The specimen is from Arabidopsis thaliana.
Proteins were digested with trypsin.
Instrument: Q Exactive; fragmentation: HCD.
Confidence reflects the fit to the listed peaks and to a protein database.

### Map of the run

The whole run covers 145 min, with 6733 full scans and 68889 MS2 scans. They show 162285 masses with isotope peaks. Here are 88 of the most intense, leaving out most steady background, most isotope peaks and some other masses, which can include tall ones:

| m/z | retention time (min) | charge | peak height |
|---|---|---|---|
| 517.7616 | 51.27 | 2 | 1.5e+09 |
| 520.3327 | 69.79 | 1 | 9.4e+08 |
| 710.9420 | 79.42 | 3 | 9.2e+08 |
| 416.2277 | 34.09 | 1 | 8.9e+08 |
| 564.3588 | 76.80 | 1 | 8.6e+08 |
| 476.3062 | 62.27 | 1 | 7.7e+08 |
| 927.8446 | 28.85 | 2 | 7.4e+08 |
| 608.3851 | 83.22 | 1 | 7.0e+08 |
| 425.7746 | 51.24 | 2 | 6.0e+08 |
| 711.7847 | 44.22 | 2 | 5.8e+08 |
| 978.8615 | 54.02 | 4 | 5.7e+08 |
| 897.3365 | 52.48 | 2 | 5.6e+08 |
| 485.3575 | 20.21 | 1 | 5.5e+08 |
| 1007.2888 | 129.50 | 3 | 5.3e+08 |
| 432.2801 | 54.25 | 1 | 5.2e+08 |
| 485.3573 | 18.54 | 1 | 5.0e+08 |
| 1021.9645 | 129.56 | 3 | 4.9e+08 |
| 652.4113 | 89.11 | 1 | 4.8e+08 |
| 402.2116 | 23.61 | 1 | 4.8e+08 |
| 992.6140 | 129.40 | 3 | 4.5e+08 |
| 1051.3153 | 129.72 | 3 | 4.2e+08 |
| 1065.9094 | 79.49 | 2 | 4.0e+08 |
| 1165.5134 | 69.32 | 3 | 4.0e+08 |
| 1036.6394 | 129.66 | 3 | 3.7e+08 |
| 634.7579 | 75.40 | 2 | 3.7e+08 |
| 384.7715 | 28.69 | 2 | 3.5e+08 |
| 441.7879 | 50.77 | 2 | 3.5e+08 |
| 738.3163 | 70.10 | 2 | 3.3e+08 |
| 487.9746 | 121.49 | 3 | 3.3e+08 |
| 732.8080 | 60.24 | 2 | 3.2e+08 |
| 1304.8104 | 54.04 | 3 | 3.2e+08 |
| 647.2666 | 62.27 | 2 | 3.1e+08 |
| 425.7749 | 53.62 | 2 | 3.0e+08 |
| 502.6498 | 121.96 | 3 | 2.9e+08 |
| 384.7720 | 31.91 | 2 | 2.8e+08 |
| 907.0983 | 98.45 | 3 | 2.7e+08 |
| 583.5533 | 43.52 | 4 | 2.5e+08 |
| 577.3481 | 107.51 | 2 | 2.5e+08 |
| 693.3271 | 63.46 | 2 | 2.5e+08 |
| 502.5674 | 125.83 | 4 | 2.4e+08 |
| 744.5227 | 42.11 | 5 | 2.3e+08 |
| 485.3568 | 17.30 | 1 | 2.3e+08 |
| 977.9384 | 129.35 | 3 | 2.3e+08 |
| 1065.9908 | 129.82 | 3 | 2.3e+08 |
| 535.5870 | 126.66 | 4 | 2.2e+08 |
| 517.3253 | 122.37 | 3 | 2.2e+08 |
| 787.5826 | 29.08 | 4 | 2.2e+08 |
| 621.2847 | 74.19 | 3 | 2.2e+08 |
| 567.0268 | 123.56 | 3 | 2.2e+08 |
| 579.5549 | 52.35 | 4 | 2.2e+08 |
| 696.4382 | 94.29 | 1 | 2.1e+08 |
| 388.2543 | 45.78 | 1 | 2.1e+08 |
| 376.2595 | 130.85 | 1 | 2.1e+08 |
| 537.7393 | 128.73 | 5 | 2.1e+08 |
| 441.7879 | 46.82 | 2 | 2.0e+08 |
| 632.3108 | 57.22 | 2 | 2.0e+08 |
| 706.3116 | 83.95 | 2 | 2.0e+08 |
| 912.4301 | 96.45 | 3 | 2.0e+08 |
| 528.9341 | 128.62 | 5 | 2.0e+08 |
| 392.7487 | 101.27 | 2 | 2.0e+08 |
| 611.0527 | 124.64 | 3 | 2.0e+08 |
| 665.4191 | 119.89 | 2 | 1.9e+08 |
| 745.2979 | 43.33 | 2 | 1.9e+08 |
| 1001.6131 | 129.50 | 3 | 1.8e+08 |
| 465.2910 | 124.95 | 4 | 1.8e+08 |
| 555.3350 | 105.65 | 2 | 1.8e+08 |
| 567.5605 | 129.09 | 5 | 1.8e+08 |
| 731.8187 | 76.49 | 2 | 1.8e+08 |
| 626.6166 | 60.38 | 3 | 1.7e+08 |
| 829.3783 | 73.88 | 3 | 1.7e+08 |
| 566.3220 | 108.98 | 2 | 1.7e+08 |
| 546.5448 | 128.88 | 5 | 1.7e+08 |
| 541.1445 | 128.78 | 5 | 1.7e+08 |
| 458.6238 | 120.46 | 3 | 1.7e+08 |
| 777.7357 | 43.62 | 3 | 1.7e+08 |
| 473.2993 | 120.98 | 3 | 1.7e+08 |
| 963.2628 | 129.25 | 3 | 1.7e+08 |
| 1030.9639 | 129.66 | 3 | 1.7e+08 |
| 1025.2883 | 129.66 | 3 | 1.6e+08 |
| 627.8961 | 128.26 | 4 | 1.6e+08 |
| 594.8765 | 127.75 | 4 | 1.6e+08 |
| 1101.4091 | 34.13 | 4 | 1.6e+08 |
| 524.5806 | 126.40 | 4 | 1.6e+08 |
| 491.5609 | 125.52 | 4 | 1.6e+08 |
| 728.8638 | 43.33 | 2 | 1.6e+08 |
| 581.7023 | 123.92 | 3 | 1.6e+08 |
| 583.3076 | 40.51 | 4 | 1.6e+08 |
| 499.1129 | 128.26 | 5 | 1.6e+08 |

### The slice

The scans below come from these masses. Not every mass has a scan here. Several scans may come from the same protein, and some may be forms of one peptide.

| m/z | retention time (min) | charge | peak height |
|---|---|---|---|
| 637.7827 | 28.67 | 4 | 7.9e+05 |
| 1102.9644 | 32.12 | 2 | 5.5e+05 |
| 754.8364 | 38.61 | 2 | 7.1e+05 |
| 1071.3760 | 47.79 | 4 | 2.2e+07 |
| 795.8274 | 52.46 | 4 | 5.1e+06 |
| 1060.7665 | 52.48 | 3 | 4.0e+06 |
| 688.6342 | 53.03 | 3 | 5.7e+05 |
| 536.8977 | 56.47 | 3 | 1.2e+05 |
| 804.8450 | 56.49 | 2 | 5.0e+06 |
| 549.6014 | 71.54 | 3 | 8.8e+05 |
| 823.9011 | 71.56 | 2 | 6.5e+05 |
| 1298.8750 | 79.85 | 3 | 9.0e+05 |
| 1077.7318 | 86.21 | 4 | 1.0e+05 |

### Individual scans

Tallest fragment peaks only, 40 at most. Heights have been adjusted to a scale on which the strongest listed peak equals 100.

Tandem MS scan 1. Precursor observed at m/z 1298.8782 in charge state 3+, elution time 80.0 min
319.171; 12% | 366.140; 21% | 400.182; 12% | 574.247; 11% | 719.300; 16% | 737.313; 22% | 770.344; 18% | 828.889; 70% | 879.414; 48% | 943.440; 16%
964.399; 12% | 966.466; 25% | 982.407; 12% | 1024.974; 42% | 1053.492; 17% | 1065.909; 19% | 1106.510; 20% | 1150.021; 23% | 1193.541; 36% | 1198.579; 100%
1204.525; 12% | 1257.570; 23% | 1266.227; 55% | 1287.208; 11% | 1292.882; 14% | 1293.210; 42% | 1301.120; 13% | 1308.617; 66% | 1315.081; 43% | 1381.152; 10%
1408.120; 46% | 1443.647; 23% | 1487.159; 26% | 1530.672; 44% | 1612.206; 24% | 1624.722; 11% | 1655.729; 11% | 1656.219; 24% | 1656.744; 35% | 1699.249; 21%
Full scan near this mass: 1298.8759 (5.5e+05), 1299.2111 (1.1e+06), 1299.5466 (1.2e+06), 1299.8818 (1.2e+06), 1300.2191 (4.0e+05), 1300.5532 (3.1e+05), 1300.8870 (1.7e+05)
Marked peaks: 828.889: y16++; 1308.617: y13; 1266.227: precursor-H3PO4+++; 879.414: y17++; 1408.120: y25++; 1530.672: y28++; 1315.081: y24++; 1024.974: y19++; 1293.210: precursor-NH3+++; 1193.541: y22++; 1487.159: y27++; 966.466: y9; 1612.206: y29++; 1656.219: y30++ isotope; 1150.021: y21++; 1257.570: y23++; 1443.647: y26++; 737.313: b8-H3PO4; 1699.249: y31++; 1106.510: y20++; 770.344: y7; 1053.492: y10; 943.440: y18++; 1292.882: precursor-H2O+++; 400.182: b5-H3PO4; 319.171: y3; 982.407: b11-H3PO4; 1655.729: y30++; 574.247: b7-H3PO4
Potential peptides:
* SVS(ph)GSSSYSSAWDQSSYYQTPNHPSASPVSSYNSGR	low
* S(ph)VSGSSSYSSAWDQSSYYQTPNHPSASPVSSYNSGR	very low
* SVSGS(ph)SSYSSAWDQSSYYQTPNHPSASPVSSYNSGR	very low
Localization is not certain.

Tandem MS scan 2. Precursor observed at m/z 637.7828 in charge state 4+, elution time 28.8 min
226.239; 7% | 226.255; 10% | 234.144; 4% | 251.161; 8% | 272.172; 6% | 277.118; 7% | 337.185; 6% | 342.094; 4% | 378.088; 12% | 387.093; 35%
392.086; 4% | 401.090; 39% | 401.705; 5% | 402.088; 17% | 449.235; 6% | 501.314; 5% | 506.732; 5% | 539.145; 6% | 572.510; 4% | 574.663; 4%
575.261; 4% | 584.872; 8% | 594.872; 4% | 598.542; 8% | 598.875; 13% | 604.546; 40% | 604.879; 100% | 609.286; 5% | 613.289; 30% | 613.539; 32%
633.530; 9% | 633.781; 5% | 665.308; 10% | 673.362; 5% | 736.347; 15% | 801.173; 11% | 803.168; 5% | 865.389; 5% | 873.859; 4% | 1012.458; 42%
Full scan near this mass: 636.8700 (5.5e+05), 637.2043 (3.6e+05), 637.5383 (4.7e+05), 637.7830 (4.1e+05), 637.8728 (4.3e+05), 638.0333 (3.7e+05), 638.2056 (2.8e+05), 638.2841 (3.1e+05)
Marked peaks: 613.539: precursor-H3PO4++++ isotope; 613.289: precursor-H3PO4++++; 633.530: precursor-NH3++++; 251.161: y4++; 337.185: y6++; 272.172: y2; 673.362: y6; 401.705: y7++; 633.781: precursor-NH3++++ isotope; 501.314: y4; 873.859: b14++
Potential peptides:
* FDTSHRNSYKES(ph)VDEGDTKPR	very low
* FDTSHRNSY(ph)KESVDEGDTKPR	very low
* FDTSHRNS(ph)YKESVDEGDTKPR	very low
* FDTS(ph)HRNSYKESVDEGDTKPR	very low
Localization is not certain.

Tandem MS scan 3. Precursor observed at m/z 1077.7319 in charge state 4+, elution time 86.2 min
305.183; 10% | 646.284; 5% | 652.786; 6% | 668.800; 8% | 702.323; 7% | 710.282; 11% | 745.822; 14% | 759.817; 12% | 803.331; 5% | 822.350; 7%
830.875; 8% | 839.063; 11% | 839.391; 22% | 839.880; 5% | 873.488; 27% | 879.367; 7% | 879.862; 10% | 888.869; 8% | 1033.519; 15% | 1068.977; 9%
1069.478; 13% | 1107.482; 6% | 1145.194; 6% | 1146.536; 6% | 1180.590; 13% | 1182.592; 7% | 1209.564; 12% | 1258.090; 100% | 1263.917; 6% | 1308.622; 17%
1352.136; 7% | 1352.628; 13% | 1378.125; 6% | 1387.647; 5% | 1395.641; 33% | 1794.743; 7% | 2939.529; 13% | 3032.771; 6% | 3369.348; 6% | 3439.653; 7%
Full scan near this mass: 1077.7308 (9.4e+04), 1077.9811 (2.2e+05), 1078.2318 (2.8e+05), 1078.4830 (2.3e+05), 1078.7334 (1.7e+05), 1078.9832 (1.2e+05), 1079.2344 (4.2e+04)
Marked peaks: 1258.090: y22++; 1395.641: y25++; 873.488: y8; 839.391: y22+++ isotope; 1033.519: y9; 1180.590: y10; 1352.628: y24++ isotope; 759.817: b13++; 1209.564: y21++; 710.282: b12++; 839.063: y22+++; 305.183: y3; 888.869: b16-NH3++; 1352.136: y24++; 803.331: b14++
Potential peptides:
* STSFQNKPY(ph)DNGVSSTPPSTTHNESQQQFC(cam)PVC(cam)LVSAK	low
* STS(ph)FQNKPYDNGVSSTPPSTTHNESQQQFC(cam)PVC(cam)LVSAK	very low
* S(ph)TSFQNKPYDNGVSSTPPSTTHNESQQQFC(cam)PVC(cam)LVSAK	very low
* ST(ph)SFQNKPYDNGVSSTPPSTTHNESQQQFC(cam)PVC(cam)LVSAK	very low
Localization is not certain.

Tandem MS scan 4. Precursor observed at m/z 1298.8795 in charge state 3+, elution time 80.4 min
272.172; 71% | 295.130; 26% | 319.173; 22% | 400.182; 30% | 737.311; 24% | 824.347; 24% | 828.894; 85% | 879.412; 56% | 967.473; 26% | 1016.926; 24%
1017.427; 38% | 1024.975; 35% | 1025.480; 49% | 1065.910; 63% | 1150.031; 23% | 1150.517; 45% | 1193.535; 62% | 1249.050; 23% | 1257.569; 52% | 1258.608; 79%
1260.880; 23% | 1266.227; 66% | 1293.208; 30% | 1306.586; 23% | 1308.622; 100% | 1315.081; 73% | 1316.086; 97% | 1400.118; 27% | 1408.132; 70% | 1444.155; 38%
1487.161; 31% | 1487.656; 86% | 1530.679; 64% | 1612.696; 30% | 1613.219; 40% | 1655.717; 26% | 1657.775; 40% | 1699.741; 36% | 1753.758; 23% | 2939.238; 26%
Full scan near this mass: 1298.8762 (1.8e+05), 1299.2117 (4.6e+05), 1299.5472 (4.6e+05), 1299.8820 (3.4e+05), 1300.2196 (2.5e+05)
Marked peaks: 1308.622: y13; 1487.656: y27++ isotope; 828.894: y16++; 1315.081: y24++; 1408.132: y25++; 1266.227: precursor-H3PO4+++; 1530.679: y28++; 1193.535: y22++; 879.412: y17++; 1257.569: y23++; 1025.480: y19++ isotope; 1024.975: y19++; 1487.161: y27++; 400.182: b5-H3PO4; 1293.208: precursor-NH3+++; 1655.717: y30++; 737.311: b8-H3PO4; 824.347: b9-H3PO4; 1150.031: y21++; 1249.050: y23-NH3++; 1306.586: y24-NH3++; 319.173: y3
Potential peptides:
* SVS(ph)GSSSYSSAWDQSSYYQTPNHPSASPVSSYNSGR	very low
* S(ph)VSGSSSYSSAWDQSSYYQTPNHPSASPVSSYNSGR	very low
* SVSGS(ph)SSYSSAWDQSSYYQTPNHPSASPVSSYNSGR	very low
* SVSGSS(ph)SYSSAWDQSSYYQTPNHPSASPVSSYNSGR	very low
Localization is not certain.

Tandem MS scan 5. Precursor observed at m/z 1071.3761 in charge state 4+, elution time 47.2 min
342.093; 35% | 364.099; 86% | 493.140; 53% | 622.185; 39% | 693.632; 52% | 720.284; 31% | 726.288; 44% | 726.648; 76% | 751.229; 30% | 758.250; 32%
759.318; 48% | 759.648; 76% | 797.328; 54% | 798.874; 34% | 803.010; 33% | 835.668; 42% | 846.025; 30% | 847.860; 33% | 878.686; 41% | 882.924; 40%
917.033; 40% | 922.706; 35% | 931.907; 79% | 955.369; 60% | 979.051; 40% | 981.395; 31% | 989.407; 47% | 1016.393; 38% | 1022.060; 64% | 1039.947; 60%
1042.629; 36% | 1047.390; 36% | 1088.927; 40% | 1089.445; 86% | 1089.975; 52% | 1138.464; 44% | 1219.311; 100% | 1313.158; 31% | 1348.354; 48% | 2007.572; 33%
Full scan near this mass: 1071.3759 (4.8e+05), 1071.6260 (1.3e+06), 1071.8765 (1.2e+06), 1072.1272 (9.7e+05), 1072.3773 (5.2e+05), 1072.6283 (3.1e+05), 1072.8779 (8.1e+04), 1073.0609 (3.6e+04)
Marked peaks: none made
Potential peptides: none found

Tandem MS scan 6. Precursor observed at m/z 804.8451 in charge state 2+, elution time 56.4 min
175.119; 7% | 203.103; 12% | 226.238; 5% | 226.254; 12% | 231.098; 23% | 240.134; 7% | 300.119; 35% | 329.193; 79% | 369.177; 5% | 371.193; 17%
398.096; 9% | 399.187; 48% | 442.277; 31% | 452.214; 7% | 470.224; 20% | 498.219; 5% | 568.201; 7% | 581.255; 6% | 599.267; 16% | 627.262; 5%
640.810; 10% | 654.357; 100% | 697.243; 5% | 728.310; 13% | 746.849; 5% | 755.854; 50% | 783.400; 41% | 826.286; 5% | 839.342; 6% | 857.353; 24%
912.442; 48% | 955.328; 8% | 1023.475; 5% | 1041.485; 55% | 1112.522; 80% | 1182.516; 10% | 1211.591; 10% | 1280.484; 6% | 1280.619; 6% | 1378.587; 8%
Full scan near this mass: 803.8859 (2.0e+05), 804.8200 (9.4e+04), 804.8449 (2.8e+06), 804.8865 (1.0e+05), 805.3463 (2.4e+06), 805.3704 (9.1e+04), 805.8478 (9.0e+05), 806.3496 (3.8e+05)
Marked peaks: 654.357: y6; 1112.522: y10; 329.193: y3; 1041.485: y9; 755.854: precursor-H3PO4++; 399.187: b4-H3PO4; 912.442: y8; 783.400: y7; 300.119: b3-H3PO4; 442.277: y4; 857.353: b8-H3PO4; 231.098: b2; 470.224: b5-H3PO4; 599.267: b6-H3PO4; 728.310: b7-H3PO4; 203.103: a2; 640.810: y12-H3PO4++; 1182.516: b11-H3PO4; 1211.591: y11; 398.096: b3; 1378.587: y12; 955.328: b8; 175.119: y1; 568.201: b5; 1280.484: b11; 1280.619: y12-H3PO4; 1023.475: y9-H2O; 826.286: b7; 697.243: b6
Potential peptides:
* TES(ph)VAEEEPDLPGR	high

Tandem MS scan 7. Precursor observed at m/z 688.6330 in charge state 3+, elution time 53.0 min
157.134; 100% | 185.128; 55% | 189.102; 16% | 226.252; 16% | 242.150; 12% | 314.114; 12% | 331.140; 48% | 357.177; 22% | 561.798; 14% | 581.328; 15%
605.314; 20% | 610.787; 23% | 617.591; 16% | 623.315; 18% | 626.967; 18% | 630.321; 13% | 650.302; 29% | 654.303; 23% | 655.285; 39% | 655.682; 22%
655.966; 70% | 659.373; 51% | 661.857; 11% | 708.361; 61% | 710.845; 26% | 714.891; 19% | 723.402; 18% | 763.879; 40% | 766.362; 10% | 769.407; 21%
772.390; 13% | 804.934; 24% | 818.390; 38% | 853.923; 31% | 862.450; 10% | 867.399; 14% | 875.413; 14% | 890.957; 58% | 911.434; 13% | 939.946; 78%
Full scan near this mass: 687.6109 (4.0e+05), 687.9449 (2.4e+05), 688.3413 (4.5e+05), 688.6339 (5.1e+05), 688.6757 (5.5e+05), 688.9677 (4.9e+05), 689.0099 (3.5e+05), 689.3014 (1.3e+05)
Marked peaks: 939.946: y17-H2O++; 331.140: b3-H3PO4; 818.390: y15++; 710.845: y13++; 610.787: y11++; 654.303: y12++; 605.314: y12-H3PO4++; 561.798: y11-H3PO4++; 867.399: y7; 875.413: y16++; 242.150: y4-NH3++; 661.857: y13-H3PO4++; 766.362: y14-NH3++
Potential peptides:
* S(ph)FNSQLSPANAAES(ph)PQKK	fairly high

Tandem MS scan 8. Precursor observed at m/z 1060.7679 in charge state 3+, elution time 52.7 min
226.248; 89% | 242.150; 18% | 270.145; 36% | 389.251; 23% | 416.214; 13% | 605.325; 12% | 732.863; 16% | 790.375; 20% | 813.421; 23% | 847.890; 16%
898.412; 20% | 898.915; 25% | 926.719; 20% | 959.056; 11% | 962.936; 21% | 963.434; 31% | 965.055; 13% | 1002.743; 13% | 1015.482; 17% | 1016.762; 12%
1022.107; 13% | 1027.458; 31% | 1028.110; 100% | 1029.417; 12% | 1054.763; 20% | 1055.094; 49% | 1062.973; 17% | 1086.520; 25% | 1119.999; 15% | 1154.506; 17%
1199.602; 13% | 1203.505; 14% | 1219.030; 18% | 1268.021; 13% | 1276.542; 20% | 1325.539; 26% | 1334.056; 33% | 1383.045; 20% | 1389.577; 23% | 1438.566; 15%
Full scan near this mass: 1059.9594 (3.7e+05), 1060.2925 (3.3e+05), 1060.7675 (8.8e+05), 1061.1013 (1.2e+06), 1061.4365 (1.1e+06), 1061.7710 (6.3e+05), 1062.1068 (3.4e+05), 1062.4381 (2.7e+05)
Marked peaks: 1028.110: precursor-H3PO4+++; 1055.094: precursor-NH3+++; 270.145: b3-H2O; 1334.056: y24-H3PO4++; 963.434: y17++ isotope; 1027.458: y18++; 1325.539: y23++; 1086.520: y10; 898.915: y16++ isotope; 813.421: y7; 389.251: y3; 962.936: y17++; 1054.763: precursor-H2O+++; 1383.045: y24++; 790.375: y14++; 898.412: y16++; 1276.542: y23-H3PO4++; 242.150: int IQ; 1219.030: y22-H3PO4++; 1015.482: y9; 1062.973: y19++; 1154.506: y21-H3PO4++; 847.890: y15++; 732.863: y13++; 1119.999: y20++; 1438.566: y25-NH3++; 1203.505: y21++; 1002.743: y26+++; 1268.021: y22++; 965.055: y25+++; 416.214: b4; 1199.602: y11; 1029.417: b10-H3PO4; 605.325: y5
Potential peptides:
* SSIQDDES(ph)NAEETDDQHLASDHATDITR	high

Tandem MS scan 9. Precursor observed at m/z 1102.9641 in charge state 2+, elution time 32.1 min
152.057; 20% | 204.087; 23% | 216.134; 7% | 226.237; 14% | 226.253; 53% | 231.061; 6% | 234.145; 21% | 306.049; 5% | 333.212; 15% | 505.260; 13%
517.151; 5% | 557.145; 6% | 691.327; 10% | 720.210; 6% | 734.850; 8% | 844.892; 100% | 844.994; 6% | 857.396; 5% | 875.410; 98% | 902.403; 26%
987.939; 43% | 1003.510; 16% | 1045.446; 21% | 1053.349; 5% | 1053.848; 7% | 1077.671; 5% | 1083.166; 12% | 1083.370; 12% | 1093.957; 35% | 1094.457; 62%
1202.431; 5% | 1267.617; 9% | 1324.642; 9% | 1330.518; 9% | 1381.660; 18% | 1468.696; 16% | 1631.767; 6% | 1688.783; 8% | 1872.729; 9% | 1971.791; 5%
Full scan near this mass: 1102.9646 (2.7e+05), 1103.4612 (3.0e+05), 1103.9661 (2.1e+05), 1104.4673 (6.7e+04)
Marked peaks: 844.892: y17++; 875.410: y9; 1094.457: precursor-NH3++; 987.939: y20++; 1093.957: precursor-H2O++; 902.403: y18++; 234.145: y2; 1045.446: y21++; 1381.660: y14; 1003.510: y10; 1468.696: y15; 333.212: y3; 505.260: y5; 1083.370: b11-H2O; 691.327: y7; 1872.729: b19; 1330.518: b13; 1324.642: y13; 1267.617: y12; 734.850: y15++; 1688.783: y17; 216.134: y2-H2O; 1631.767: y16; 720.210: b7-NH3; 557.145: b6-NH3; 231.061: b2; 1971.791: b20; 517.151: b5; 1202.431: b12; 857.396: y9-H2O
Potential peptides:
* DDGNN(deam)GYSGGYTKPSGEGDVSK	high

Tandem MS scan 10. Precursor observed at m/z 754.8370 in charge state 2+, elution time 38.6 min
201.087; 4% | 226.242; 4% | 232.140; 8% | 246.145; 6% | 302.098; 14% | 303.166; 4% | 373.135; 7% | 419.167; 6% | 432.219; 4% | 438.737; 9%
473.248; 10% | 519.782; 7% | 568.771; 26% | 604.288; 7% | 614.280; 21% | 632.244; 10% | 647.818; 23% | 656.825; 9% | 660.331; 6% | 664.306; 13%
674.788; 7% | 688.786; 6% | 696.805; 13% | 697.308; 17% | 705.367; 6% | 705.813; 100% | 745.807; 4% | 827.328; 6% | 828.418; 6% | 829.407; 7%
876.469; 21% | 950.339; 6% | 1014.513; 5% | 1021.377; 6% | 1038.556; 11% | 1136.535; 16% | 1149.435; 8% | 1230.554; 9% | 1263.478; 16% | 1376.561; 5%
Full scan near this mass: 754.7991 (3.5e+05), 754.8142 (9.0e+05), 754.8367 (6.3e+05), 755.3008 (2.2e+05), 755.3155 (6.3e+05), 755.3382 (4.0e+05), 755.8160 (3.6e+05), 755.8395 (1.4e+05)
Marked peaks: 568.771: y10++; 1136.535: y10; 302.098: b3; 1038.556: y10-H3PO4; 373.135: b4; 604.288: y11++; 519.782: y10-H3PO4++; 660.331: y6; 827.328: y7; 828.418: y8-H3PO4
Potential peptides:
* DGEAPIVS(ph)PNSSQK	fairly high

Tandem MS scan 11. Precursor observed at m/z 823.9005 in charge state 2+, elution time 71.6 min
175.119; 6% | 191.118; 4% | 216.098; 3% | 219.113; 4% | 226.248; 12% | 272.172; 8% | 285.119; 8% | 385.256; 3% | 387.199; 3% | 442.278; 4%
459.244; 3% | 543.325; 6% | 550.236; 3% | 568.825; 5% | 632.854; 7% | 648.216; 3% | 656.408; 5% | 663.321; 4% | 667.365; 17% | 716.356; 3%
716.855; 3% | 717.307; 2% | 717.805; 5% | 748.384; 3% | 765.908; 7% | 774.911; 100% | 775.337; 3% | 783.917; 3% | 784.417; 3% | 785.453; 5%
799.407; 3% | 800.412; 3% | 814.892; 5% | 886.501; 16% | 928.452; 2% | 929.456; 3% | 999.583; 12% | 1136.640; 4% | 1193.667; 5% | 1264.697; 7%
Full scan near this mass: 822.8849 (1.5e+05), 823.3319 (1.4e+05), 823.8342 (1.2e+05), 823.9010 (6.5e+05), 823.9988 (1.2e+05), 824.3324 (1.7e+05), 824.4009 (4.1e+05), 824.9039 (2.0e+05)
Marked peaks: 774.911: precursor-H3PO4++; 667.365: y13-H3PO4++; 886.501: y8; 999.583: y9; 272.172: y2; 285.119: b3-H3PO4; 632.854: y12++; 1264.697: y12; 543.325: y5; 175.119: y1; 1193.667: y11; 814.892: precursor-H2O++; 656.408: y6; 785.453: y7; 568.825: y10++; 442.278: y4; 663.321: b7-H3PO4; 1136.640: y10; 648.216: b6; 550.236: b6-H3PO4; 216.098: b2; 716.855: y13++ isotope; 716.356: y13++; 385.256: y3
Potential peptides:
* SQS(ph)AGHLTELTGLPR	high

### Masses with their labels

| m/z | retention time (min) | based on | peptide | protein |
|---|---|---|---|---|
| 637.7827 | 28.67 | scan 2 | FDTSHRNSYKES(ph)VDEGDTKPR (only a guess) | ARM repeat superfamily protein (Q9LHK2), if the peptide is right |
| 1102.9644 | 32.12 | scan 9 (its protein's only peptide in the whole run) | DDGNN(deam)GYSGGYTKPSGEGDVSK | RGGA (rests on one peptide) |
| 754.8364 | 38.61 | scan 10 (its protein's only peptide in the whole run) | DGEAPIVS(ph)PNSSQK | At1g74860 (Q9SSG6) (rests on one peptide) |
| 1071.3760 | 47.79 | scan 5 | unknown | - |
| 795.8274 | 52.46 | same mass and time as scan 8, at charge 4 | SSIQDDES(ph)NAEETDDQHLASDHATDITR | SWEETIE |
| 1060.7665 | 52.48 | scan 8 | SSIQDDES(ph)NAEETDDQHLASDHATDITR | SWEETIE |
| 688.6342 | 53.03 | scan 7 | S(ph)FNSQLSPANAAES(ph)PQKK | ARM repeat superfamily protein (Q9LHK2) |
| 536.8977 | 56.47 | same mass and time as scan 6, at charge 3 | TES(ph)VAEEEPDLPGR | SWEETIE |
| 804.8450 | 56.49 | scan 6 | TES(ph)VAEEEPDLPGR | SWEETIE |
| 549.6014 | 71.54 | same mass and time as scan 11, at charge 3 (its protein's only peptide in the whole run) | SQS(ph)AGHLTELTGLPR | ACS10 (rests on one peptide) |
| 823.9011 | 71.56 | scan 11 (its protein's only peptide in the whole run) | SQS(ph)AGHLTELTGLPR | ACS10 (rests on one peptide) |
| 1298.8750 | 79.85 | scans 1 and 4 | SVS(ph)GSSSYSSAWDQSSYYQTPNHPSASPVSSYNSGR (site uncertain) | RGLG5 |
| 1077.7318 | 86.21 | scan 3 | STSFQNKPY(ph)DNGVSSTPPSTTHNESQQQFC(cam)PVC(cam)LVSAK (site uncertain) | RGLG5 |

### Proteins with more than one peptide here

- Scans 1, 3 and 4: 2 peptides of E3 ubiquitin-protein ligase RGLG5 (RGLG5, Q8LB88). These scans cover residues 22-57 and 361-398 of its 433 residues.
- Scans 6 and 8: 2 peptides of Protein SWEETIE (SWEETIE, F4HRS2). These scans cover residues 2045-2086 of its 2222 residues.